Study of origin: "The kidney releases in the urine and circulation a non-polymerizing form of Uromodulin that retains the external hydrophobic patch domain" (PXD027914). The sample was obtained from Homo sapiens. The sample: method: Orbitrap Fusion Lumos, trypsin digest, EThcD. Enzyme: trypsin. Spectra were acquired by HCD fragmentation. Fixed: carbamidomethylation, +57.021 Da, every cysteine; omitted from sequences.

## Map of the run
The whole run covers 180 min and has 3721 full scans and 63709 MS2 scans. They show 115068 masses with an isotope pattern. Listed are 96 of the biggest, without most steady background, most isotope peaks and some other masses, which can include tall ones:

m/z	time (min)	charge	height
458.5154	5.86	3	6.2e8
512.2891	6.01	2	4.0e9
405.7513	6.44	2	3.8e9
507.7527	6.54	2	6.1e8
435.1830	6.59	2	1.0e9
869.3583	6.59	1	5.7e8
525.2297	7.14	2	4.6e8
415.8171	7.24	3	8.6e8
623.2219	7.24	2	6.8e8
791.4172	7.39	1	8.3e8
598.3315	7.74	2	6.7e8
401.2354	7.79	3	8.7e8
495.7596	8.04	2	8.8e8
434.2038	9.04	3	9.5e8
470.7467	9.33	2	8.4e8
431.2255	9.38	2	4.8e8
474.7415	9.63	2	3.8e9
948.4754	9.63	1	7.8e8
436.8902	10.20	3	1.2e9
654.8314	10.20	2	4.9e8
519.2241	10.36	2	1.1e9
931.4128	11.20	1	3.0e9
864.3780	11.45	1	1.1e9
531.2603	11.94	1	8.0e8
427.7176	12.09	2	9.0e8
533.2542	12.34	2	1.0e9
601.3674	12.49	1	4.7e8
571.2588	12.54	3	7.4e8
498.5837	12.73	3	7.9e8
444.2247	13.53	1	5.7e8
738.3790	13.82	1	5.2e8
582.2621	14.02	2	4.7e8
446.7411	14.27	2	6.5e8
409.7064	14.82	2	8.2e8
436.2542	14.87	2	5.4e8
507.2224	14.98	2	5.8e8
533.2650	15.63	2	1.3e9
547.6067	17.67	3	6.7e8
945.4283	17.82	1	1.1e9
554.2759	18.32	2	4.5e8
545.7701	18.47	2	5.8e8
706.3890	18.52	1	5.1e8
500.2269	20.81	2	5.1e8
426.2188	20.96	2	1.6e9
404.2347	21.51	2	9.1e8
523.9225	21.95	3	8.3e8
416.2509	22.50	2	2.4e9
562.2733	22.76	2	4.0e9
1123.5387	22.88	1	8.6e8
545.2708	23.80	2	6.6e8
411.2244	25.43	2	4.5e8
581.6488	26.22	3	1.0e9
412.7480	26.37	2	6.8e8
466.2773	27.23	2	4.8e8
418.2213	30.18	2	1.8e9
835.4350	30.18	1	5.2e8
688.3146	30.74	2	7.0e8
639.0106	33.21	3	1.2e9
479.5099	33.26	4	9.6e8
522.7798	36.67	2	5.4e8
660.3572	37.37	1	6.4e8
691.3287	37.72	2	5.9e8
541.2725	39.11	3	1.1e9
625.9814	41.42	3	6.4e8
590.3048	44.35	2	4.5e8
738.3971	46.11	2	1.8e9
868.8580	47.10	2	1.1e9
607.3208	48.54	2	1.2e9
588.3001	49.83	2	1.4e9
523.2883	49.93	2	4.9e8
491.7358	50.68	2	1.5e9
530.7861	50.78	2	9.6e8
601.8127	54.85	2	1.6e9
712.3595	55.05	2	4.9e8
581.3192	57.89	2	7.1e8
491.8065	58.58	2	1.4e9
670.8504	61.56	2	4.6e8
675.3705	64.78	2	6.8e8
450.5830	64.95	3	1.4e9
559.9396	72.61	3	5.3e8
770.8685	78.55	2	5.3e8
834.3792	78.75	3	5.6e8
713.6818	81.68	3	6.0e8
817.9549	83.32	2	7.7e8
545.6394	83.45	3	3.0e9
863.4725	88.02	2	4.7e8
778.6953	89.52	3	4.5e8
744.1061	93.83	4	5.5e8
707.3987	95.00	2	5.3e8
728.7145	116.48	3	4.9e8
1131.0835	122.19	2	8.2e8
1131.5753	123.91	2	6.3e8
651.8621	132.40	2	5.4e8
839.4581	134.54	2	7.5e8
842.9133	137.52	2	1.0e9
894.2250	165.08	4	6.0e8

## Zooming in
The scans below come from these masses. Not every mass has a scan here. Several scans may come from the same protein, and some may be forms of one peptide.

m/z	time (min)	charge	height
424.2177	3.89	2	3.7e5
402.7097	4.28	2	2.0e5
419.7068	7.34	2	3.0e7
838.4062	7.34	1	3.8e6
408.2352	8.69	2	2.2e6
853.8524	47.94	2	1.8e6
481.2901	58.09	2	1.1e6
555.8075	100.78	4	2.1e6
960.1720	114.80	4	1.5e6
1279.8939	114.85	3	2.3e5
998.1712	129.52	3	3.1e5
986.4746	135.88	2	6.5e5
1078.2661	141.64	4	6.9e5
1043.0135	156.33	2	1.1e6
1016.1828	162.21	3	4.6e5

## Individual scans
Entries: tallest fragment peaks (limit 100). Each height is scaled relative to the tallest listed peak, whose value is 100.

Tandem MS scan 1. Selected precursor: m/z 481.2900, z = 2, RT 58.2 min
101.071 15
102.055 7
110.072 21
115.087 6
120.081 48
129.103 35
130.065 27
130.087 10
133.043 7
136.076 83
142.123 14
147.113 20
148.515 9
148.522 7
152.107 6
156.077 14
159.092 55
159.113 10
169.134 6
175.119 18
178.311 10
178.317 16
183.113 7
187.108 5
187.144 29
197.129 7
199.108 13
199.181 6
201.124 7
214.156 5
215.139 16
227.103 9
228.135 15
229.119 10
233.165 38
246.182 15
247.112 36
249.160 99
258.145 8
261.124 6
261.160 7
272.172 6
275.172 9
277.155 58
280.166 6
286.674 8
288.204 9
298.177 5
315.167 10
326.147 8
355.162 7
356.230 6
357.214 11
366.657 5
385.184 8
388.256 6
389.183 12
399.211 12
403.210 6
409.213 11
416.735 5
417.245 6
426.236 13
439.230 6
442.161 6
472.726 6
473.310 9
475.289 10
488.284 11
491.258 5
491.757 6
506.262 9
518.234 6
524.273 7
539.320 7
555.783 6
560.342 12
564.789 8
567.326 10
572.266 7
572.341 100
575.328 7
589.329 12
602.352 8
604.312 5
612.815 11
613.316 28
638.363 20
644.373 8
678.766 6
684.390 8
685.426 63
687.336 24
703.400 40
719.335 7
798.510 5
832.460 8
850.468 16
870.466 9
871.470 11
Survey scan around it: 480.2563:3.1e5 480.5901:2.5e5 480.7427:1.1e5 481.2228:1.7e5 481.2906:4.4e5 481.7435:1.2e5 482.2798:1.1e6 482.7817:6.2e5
Sequences that fit:
  YIIPSLQK (0.99)
Explained peaks: y5 = 572.341 | a2 = 249.160 | imm(Y) = 136.076 | y6 = 685.426 | b2 = 277.155 | y1-H2O = 129.103 | y1 = 147.113 | imm(Q) = 101.071 | internal PSLQ = 426.236 | y1-NH3 = 130.087 | y4 = 475.289 | y2 = 275.172 | y2-NH3 = 258.145 | y5++ = 286.674 | internal IPS-H2O = 280.166 | y3 = 388.256 | y7 = 798.510 | internal IPS = 298.177

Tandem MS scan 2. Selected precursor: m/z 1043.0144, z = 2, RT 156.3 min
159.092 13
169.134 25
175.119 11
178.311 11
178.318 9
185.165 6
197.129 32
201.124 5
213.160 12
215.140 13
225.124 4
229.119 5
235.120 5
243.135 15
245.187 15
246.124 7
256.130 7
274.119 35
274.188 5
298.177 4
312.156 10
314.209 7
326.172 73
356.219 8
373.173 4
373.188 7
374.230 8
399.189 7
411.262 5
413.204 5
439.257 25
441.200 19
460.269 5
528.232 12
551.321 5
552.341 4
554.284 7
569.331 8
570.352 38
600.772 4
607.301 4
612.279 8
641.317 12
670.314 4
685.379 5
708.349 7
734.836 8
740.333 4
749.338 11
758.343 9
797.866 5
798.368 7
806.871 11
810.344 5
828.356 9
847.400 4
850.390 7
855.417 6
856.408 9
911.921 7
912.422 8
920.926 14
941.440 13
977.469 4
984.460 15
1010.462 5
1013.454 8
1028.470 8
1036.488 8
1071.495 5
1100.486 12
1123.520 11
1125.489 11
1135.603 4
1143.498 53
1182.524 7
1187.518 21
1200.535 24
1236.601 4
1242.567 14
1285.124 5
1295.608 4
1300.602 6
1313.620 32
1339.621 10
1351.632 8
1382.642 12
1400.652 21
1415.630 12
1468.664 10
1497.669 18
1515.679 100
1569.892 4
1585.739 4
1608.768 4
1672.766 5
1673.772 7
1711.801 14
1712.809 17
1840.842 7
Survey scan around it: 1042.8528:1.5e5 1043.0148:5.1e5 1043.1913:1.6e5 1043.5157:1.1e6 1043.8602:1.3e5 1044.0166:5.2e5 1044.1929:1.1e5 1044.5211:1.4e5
Sequences that fit:
  SWVPHTFESELSDPVELL (0.99)
Explained peaks: b13 = 1515.679 | internal PVE = 326.172 | y5 = 570.352 | b2 = 274.119 | b11 = 1313.620 | internal VP = 197.129 | internal VP-CO = 169.134 | internal PVEL = 439.257 | b10 = 1200.535 | b12 = 1400.652 | internal DPVE = 441.200 | b13-H2O = 1497.669 | b15 isotope = 1712.809 | b8 = 984.460 | internal EL = 243.135 | y2 = 245.187 | b15 = 1711.801 | b16++ = 920.926 | internal EL-CO = 215.140 | imm(W) = 159.092 | b12-H2O = 1382.642 | b14++ = 806.871 | b13-H2O++ = 749.338 | internal DPV = 312.156 | b13++ = 758.343 | b15++ = 856.408 | b16-H2O++ isotope = 912.422 | y3-H2O = 356.219 | y3 = 374.230 | internal PHTFE = 612.279 | b16 = 1840.842 | b3 = 373.188 | b6 = 708.349 | a2 = 246.124 | b14-H2O++ isotope = 798.368 | internal SDPV = 399.189 | b16-H2O++ = 911.921 | b10-H2O = 1182.524 | b7 = 855.417 | b9 = 1071.495 | b14-H2O++ = 797.866 | internal LSDP = 413.204 | y6 = 685.379 | internal VE = 229.119 | internal PH = 235.120 | internal LS = 201.124 | b17++ = 977.469 | b5 = 607.301 | b10++ = 600.772 | internal EL-H2O = 225.124 | b15-H2O++ = 847.400 | y5-H2O = 552.341 | b11-H2O = 1295.608

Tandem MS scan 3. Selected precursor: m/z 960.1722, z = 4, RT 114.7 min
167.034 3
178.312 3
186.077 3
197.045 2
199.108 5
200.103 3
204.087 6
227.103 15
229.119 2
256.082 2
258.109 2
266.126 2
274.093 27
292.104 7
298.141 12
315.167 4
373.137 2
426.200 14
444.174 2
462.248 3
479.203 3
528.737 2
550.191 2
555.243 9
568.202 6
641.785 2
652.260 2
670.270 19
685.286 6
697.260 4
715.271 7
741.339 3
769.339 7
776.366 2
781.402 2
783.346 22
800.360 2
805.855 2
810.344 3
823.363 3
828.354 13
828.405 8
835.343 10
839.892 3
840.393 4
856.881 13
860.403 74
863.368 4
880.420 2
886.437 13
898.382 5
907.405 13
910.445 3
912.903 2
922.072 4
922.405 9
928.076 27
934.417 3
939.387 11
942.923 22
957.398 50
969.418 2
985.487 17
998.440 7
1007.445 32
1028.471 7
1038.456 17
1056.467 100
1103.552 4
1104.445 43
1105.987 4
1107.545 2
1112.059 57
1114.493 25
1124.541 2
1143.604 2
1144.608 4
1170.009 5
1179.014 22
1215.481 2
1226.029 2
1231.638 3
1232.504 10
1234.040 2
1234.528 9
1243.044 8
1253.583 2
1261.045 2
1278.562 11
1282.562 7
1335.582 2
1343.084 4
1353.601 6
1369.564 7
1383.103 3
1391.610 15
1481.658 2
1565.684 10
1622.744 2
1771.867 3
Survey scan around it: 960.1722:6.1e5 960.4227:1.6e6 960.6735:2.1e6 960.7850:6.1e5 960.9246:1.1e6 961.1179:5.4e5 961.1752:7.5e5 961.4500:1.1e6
Sequences that fit:
  EGDHEFLEVPEAQEDVEATFPVHQPGN[+0.9840]YSCSYR (0.95)
Explained peaks: b9 = 1056.467 | b8 = 957.398 | y9 = 1104.445 | y17++ = 1007.445 | y24+++ = 928.076 | y19++ = 1114.493 | y16++ = 942.923 | y13++ = 783.346 | y20++ = 1179.014 | internal PEAQED = 670.270 | b9-H2O = 1038.456 | internal PE = 227.103 | y24++ = 1391.610 | internal PEAQ = 426.200 | y15++ = 907.405 | b7 = 828.354 | y14++ = 856.881 | internal PEA = 298.141 | b8-H2O = 939.387 | y22++ = 1278.562 | y13 = 1565.684 | y10 = 1232.504 | y6 = 835.343 | internal PEAQE = 555.243 | y21-NH3++ = 1234.528 | y21++ = 1243.044 | b6 = 715.271 | y17-H2O++ = 998.440 | a9 = 1028.471 | b11 = 1282.562 | y11 = 1369.564 | y11++ = 685.286 | b12 = 1353.601 | b5 = 568.202 | internal PE-CO = 199.108 | y20-H2O++ = 1170.009 | b15++ = 863.368 | y19-NH3++ = 1105.987 | b6-H2O = 697.260 | y23++ = 1343.084 | b7-H2O = 810.344 | internal PVHQ = 462.248 | internal AQ = 200.103 | b8++ = 479.203 | b13++ = 741.339 | y24-NH3++ = 1383.103 | y16-NH3++ = 934.417 | b14++ = 805.855 | b16++ = 912.903 | y21-H2O++ = 1234.040 | internal AQED = 444.174 | b11++ = 641.785 | b13 = 1481.658 | b9++ = 528.737 | b12-H2O = 1335.582 | internal QED = 373.137 | y10-NH3 = 1215.481 | a7 = 800.360 | internal QE = 258.109 | b5-H2O = 550.191 | internal EV = 229.119 | internal HQ = 266.126

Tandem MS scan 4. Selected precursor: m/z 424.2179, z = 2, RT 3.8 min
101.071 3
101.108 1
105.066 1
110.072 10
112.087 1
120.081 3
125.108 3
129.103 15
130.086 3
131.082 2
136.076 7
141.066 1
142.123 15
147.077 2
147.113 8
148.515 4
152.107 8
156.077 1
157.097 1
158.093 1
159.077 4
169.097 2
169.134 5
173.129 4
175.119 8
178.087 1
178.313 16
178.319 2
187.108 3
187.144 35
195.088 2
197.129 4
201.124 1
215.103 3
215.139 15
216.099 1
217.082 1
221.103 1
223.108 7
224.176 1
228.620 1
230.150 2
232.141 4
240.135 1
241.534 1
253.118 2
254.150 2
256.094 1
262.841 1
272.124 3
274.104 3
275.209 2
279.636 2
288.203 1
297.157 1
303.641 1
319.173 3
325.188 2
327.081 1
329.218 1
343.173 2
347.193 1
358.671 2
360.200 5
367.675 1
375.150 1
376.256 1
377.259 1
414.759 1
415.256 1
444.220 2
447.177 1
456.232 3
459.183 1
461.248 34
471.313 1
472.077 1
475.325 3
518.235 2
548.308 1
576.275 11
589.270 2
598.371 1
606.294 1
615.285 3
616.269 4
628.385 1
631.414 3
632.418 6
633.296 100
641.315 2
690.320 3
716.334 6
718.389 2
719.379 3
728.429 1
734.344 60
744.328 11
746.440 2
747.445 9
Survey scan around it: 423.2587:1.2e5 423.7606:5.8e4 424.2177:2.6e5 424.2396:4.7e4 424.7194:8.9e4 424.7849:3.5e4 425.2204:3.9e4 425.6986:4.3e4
Sequences that fit:
  LTGDTQGR (0.99)
Explained peaks: y6 = 633.296 | y7 = 734.344 | a2 = 187.144 | y4 = 461.248 | b2 = 215.139 | y5 = 576.275 | y1 = 175.119 | y7-H2O = 716.334 | y3 = 360.200 | b2-H2O = 197.129 | y2 = 232.141 | y6-NH3 = 616.269 | internal TG = 159.077 | y6-H2O = 615.285 | internal TGD = 274.104 | imm(Q) = 101.071 | b3-H2O = 254.150 | internal TG-CO = 131.082 | y3-NH3 = 343.173 | y5-H2O++ = 279.636 | y4-NH3 = 444.220 | y7-H2O++ = 358.671 | y7++ = 367.675 | internal TG-H2O = 141.066 | internal TGD-H2O = 256.094 | imm(R-NH3) = 112.087 | internal DT = 217.082 | y1-NH3 = 158.093 | internal TGDT = 375.150

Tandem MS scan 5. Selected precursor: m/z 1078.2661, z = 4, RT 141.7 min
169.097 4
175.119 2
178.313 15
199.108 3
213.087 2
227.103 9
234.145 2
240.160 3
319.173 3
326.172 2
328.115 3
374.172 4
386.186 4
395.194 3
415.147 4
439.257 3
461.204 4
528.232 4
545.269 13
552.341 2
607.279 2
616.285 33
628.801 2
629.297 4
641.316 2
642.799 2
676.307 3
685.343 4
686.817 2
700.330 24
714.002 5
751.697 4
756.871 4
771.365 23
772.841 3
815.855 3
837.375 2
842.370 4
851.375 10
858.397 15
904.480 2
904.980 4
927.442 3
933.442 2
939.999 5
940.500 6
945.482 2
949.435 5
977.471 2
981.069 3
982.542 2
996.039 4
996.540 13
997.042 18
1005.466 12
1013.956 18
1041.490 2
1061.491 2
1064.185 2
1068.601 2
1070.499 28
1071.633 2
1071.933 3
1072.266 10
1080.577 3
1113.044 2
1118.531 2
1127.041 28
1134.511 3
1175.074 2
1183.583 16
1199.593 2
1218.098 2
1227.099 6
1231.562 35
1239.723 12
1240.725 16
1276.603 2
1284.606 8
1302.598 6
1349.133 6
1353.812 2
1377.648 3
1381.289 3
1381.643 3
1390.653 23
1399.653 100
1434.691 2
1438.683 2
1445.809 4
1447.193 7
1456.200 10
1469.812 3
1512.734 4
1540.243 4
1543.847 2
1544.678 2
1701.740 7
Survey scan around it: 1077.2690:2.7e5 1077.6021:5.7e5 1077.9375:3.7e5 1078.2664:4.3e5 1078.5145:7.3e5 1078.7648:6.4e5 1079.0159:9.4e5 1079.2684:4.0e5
Sequences that fit:
  YRLHDNQNGWSGDSAPVELILSDETLPAPEFSPEPESGR (0.99)
Explained peaks: y13 = 1399.653 | y11 = 1231.562 | y11++ = 616.285 | b19++ = 1070.499 | b20++ = 1127.041 | y13++ = 700.330 | b25-H2O++ = 1390.653 | y7 = 771.365 | b18++ = 1013.956 | b21++ = 1183.583 | y8 = 858.397 | y5 = 545.269 | y9 = 1005.466 | b26++ = 1456.200 | b15++ = 851.375 | internal PE = 227.103 | b15 = 1701.740 | b26-H2O++ = 1447.193 | b22++ = 1227.099 | b24++ = 1349.133 | y12 = 1302.598 | b19+++ = 714.002 | b17++ = 949.435 | b28++ = 1540.243 | y14++ = 756.871 | b15-H2O++ = 842.370 | b20+++ = 751.697 | internal PEFS = 461.204 | internal AP = 169.097 | b5 = 685.343 | internal PEF = 374.172 | internal PAPEFS = 629.297 | y7++ = 386.186 | y14 = 1512.734 | y13-H2O = 1381.643 | internal PE-CO = 199.108 | y3 = 319.173 | b14++ = 815.855 | b7 = 927.442 | b18+++ = 676.307 | internal PVEL = 439.257 | internal PAPE = 395.194 | y10 = 1134.511 | internal PVE = 326.172 | b22-H2O++ = 1218.098 | b10++ = 642.799 | b20-NH3++ = 1118.531 | b8 = 1041.490 | b21-NH3++ = 1175.074 | b19-H2O++ = 1061.491 | y1 = 175.119 | internal PVELI = 552.341 | y11-H2O++ = 607.279 | b25+++ = 933.442

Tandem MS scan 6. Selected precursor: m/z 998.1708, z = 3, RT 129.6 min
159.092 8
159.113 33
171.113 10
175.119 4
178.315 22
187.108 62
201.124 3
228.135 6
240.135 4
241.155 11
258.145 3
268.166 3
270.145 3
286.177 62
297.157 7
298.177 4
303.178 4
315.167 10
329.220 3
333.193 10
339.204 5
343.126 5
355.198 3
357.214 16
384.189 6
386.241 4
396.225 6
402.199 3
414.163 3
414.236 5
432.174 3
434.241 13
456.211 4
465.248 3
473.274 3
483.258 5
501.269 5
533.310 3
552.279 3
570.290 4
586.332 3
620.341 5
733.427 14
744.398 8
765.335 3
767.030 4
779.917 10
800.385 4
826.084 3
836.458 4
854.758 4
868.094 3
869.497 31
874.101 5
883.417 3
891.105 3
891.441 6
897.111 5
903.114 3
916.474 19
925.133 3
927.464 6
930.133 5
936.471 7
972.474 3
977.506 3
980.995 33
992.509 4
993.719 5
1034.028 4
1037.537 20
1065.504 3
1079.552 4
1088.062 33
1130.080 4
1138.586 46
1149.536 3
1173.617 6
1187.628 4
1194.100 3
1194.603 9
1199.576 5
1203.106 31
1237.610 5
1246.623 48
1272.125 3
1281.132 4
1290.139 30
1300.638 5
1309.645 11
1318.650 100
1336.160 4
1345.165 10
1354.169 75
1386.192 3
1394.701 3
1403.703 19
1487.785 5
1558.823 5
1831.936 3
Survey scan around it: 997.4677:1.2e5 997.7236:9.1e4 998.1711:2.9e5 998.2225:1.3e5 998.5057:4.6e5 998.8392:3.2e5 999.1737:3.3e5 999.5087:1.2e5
Sequences that fit:
  SVVAGSSETTLECIASARPVEDLSVTWK (0.99)
Explained peaks: y24++ = 1318.650 | y25++ = 1354.169 | b2 = 187.108 | b3 = 286.177 | y22++ = 1246.623 | y20++ = 1138.586 | y19++ = 1088.062 | y17++ = 980.995 | a2 = 159.113 | y21++ = 1203.106 | y23++ = 1290.139 | y18++ = 1037.537 | y16++ = 916.474 | y26++ = 1403.703 | b4 = 357.214 | y6 = 733.427 | y3 = 434.241 | y24-H2O++ = 1309.645 | y2 = 333.193 | internal VAGS = 315.167 | y25-H2O++ = 1345.165 | y14++ = 779.917 | internal VA = 171.113 | y21-NH3++ = 1194.603 | y13++ = 744.398 | imm(W) = 159.092 | y10 = 1173.617 | b5-H2O = 396.225 | internal VAG = 228.135 | y13 = 1487.785 | y5 = 620.341 | b6-H2O = 483.258 | b5 = 414.236 | b4-H2O = 339.204 | y14 = 1558.823 | y22-H2O++ = 1237.610 | b6 = 501.269 | b7-H2O = 570.290 | y20-NH3++ = 1130.080 | b9-H2O = 800.385 | y23-H2O++ = 1281.132 | y19-NH3++ = 1079.552 | y15++ = 836.458 | a5 = 386.241 | y4 = 533.310 | y21-H2O++ = 1194.100 | y26-H2O++ = 1394.701 | y17-NH3++ = 972.474 | a4 = 329.220 | internal LS = 201.124 | b3-H2O = 268.166 | y25+++ = 903.114 | a6 = 473.274 | y16 = 1831.936

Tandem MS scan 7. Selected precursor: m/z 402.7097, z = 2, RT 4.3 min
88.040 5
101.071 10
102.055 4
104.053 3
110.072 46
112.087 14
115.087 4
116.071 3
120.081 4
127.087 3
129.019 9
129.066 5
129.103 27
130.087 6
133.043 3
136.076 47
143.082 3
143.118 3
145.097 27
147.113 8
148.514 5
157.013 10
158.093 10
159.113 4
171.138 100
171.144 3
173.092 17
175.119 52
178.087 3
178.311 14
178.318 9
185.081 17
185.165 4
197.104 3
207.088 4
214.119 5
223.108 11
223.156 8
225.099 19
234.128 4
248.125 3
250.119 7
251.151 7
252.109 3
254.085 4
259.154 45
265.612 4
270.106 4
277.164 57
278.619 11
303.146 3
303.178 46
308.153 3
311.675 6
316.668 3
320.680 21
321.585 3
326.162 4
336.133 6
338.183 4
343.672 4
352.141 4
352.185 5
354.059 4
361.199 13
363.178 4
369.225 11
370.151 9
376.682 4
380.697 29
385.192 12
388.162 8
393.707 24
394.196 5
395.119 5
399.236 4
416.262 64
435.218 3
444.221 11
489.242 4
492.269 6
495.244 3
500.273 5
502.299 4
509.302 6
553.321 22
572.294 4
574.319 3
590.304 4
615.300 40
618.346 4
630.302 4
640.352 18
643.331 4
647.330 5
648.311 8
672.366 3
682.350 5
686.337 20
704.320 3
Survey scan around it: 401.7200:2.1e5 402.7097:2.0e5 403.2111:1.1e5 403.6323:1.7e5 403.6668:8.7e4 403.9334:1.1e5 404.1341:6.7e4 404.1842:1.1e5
Sequences that fit:
  YSHLGAR isolated at M+1 (0.40)
Explained peaks: y4 = 416.262 | y5++ = 277.164 | y1 = 175.119 | imm(Y) = 136.076 | imm(H) = 110.072 | y3 = 303.178 | y5 = 553.321 | y6++ = 320.680 | y6 = 640.352 | imm(R-NH3) = 112.087 | a2 = 223.108 | y1-NH3 = 158.093 | b3-H2O = 370.151 | b3 = 388.162 | y6-H2O++ = 311.675 | internal SHL = 338.183 | y4-NH3 = 399.236

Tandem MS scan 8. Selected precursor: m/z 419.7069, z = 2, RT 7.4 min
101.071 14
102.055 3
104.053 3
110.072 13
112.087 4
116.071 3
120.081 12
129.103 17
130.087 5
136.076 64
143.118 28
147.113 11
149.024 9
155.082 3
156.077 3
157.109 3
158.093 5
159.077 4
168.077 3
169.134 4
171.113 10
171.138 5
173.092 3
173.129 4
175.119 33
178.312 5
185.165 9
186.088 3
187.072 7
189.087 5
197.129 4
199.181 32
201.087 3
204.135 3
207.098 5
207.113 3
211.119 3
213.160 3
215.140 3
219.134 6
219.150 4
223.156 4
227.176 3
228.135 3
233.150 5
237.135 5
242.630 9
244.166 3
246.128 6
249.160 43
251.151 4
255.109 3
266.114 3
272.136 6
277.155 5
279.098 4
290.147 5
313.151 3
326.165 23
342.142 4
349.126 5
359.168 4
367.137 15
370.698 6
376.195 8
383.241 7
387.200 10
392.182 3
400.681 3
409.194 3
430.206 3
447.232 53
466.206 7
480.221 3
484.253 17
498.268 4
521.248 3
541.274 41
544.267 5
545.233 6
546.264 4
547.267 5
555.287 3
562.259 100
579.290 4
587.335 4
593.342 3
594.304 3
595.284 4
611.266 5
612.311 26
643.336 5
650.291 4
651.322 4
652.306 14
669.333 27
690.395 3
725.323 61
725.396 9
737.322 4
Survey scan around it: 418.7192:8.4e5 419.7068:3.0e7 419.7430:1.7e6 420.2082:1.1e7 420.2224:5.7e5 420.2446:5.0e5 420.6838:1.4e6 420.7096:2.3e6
Sequences that fit:
  IYDASNR (0.98)
Explained peaks: y5 = 562.259 | imm(Y) = 136.076 | y6 = 725.323 | y4 = 447.232 | a2 = 249.160 | y1 = 175.119 | y3 = 376.195 | y2-NH3 = 272.136 | y5-NH3 = 545.233 | b2 = 277.155 | y1-NH3 = 158.093 | y3-NH3 = 359.168 | imm(R-NH3) = 112.087 | y4-NH3 = 430.206 | b3 = 392.182 | y1-H2O = 157.109

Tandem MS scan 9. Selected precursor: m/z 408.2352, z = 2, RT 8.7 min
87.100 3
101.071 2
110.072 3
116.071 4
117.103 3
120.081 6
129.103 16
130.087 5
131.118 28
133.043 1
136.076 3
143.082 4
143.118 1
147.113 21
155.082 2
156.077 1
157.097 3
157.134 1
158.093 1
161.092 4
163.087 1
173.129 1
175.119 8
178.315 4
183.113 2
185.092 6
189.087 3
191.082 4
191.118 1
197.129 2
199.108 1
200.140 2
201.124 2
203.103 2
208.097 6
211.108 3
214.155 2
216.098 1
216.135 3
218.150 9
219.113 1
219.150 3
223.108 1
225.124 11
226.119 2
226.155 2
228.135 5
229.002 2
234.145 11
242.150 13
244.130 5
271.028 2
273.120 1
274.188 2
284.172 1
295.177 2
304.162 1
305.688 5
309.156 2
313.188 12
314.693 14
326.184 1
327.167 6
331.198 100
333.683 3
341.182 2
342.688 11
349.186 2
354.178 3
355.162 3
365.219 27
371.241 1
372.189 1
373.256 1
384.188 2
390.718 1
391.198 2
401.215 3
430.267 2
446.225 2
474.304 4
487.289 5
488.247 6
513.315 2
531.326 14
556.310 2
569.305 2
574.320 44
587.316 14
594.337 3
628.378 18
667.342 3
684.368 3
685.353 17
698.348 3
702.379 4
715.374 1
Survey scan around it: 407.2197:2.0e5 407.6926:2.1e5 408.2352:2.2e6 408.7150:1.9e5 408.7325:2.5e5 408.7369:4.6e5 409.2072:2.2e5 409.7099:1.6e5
Sequences that fit:
  LQSGVPSK (0.99)
Explained peaks: y3 = 331.198 | y6 = 574.320 | y1 = 147.113 | y7-NH3 = 685.353 | y1-H2O = 129.103 | b2 = 242.150 | y3-H2O = 313.188 | y7-H2O++ = 342.688 | b2-NH3 = 225.124 | y2 = 234.145 | internal PS = 185.092 | y1-NH3 = 130.087 | internal SGV = 244.130 | y5 = 487.289 | y7 = 702.379 | y2-H2O = 216.135 | y7-H2O = 684.368 | internal GV = 157.097 | y4 = 430.267 | imm(Q) = 101.071 | internal VP = 197.129 | internal SGV-H2O = 226.119 | a2 = 214.155 | y6-H2O = 556.310 | internal SGVP = 341.182 | internal QSGV = 372.189 | internal QS = 216.098 | internal QSG = 273.120

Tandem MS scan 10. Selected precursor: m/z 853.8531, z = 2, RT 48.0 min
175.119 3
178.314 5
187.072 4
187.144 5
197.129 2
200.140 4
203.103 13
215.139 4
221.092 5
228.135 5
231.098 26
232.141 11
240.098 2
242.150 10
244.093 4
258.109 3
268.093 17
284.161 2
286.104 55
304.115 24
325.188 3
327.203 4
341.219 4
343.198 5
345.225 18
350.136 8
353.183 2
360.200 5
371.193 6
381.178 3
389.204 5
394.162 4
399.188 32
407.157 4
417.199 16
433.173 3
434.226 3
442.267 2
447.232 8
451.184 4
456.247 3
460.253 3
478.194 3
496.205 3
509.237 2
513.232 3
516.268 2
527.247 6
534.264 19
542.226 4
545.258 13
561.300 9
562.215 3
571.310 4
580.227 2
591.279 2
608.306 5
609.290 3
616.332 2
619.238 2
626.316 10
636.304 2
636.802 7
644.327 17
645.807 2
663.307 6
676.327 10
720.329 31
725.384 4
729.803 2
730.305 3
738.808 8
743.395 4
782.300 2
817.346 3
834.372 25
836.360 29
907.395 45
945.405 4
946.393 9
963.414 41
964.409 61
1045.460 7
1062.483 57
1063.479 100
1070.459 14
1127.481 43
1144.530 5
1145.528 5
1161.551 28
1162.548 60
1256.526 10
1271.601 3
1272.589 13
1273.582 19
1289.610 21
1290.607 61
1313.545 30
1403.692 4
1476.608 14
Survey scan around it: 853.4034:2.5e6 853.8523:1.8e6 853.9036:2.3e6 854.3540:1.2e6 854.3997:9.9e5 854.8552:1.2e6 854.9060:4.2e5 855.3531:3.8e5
Sequences that fit: no peptide assigned

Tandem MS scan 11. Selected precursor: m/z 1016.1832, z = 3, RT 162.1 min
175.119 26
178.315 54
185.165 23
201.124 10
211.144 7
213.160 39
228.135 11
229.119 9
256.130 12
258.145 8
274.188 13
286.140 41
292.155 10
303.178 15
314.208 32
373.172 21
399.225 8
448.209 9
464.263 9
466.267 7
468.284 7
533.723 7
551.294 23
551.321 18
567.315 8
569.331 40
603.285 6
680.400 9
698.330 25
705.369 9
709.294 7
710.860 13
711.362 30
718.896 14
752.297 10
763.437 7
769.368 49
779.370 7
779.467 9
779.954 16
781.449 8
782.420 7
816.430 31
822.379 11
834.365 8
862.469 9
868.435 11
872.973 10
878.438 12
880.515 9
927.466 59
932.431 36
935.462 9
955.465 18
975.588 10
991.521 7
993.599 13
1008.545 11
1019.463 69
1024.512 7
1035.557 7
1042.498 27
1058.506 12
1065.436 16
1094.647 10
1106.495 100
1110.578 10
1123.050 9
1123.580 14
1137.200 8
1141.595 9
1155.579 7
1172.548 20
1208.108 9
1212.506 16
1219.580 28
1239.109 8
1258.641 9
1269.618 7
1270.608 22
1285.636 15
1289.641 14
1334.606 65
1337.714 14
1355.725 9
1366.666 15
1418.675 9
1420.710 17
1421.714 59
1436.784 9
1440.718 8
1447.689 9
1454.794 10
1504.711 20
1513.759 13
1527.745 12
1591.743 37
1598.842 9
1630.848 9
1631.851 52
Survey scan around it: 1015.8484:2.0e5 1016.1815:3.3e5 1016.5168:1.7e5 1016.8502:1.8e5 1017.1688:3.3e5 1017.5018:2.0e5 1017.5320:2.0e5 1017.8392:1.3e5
Sequences that fit:
  LVTPTPGLTLTCTVSGFSLSSYDMGWVR isolated at M+1 (0.80)
  LVTPTGPLTLTCTVSGFSLSSYDMGWVR isolated at M+1 (0.05)
Explained peaks (first sequence): b2 = 213.160 | b3 = 314.208 | y1 = 175.119 | a2 = 185.165 | y6-H2O++ = 373.172 | y25++ = 1366.666 | b13-H2O = 1337.714 | y2 = 274.188 | b10 = 993.599 | b11 = 1094.647 | b14 = 1454.794 | b10-H2O = 975.588 | b13 = 1355.725 | b14-H2O = 1436.784 | b16 = 1598.842 | b8 = 779.467 | b9 = 880.515

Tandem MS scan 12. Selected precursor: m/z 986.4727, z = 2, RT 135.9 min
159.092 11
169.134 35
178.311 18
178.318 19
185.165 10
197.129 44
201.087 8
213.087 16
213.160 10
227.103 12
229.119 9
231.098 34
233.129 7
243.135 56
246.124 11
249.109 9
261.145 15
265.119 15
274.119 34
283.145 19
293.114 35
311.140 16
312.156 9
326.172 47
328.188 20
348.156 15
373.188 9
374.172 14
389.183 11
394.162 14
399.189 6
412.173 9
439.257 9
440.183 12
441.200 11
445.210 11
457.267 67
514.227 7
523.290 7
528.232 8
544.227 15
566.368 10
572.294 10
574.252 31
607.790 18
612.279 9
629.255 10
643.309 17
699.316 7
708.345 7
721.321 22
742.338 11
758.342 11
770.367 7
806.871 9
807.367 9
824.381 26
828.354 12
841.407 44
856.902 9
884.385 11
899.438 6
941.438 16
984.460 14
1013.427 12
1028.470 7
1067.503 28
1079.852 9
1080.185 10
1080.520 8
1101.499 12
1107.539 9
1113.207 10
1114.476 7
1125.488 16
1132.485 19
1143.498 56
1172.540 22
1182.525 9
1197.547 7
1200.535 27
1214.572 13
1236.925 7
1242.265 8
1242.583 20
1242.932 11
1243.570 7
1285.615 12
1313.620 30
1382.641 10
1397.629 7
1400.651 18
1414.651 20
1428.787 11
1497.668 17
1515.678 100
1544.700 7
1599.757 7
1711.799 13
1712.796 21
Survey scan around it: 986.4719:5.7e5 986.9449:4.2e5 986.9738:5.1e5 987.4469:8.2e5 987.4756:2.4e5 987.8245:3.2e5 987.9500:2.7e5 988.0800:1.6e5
Against scan 2, this peptide measures about 113.08 Da lighter. Shared peaks include scan 2's b8, b10, b11, b12, b13, b13++, b14++ and b15. Shifted by that mass: that scan's y3 to 261.145 (y2 here), y5 to 457.267 (y4 here), y6 to 572.294 (y5 here).
Sequences that fit:
  SWVPHTFESELSDPVEL (0.99)
Explained peaks: b13 = 1515.678 | y4 = 457.267 | y2-H2O = 243.135 | internal PVE = 326.172 | b2 = 274.119 | b11 = 1313.620 | b10 = 1200.535 | a10 = 1172.540 | b15 isotope = 1712.796 | b12 = 1400.651 | b13-H2O = 1497.668 | y2 = 261.145 | b8 = 984.460 | b15 = 1711.799 | a2 = 246.124 | imm(W) = 159.092 | b13++ = 758.342 | internal DPVE = 441.200 | y5 = 572.294 | b12-H2O = 1382.641 | b14++ isotope = 807.367 | y4-H2O = 439.257 | internal PHTFE = 612.279 | b3 = 373.188 | b10-H2O = 1182.525 | internal DPV = 312.156 | b14++ = 806.871 | y14 = 1599.757 | b6 = 708.345 | internal PHTFES = 699.316 | internal SDPV = 399.189

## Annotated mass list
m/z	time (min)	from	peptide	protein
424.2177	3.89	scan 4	LTGDTQGR	A1BG
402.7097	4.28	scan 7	YSHLGAR isolated at M+1 (only a guess)	-
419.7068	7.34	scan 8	IYDASNR	IGKV3D-11 (or a close relative)
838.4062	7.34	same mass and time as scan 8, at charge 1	IYDASNR	IGKV3D-11 (or a close relative)
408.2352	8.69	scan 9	LQSGVPSK	IGKV1-16
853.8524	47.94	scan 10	unassigned	-
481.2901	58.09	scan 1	YIIPSLQK	SDK1
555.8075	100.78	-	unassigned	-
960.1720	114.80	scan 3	EGDHEFLEVPEAQEDVEATFPVHQPGN[+0.9840]YSCSYR	A1BG
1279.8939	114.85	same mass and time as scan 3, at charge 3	EGDHEFLEVPEAQEDVEATFPVHQPGN[+0.9840]YSCSYR	A1BG
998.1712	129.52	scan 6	SVVAGSSETTLECIASARPVEDLSVTWK	SDK1
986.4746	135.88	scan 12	SWVPHTFESELSDPVEL	A1BG
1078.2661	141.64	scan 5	YRLHDNQNGWSGDSAPVELILSDETLPAPEFSPEPESGR	A1BG
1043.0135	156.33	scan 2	SWVPHTFESELSDPVELL	A1BG
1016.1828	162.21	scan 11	LVTPTPGLTLTCTVSGFSLSSYDMGWVR isolated at M+1 (uncertain)	-

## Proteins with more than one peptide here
- Scans 1 and 6: 2 peptides of Protein sidekick-1 (SDK1, Q7Z5N4). These scans cover residues 154-161 and 303-330 of its 2213 residues.
- Scans 2, 3, 4, 5 and 12: 5 peptides of Alpha-1B-glycoprotein (A1BG, P04217). These scans cover residues 83-90, 153-185, 281-319 and 474-491 of its 495 residues.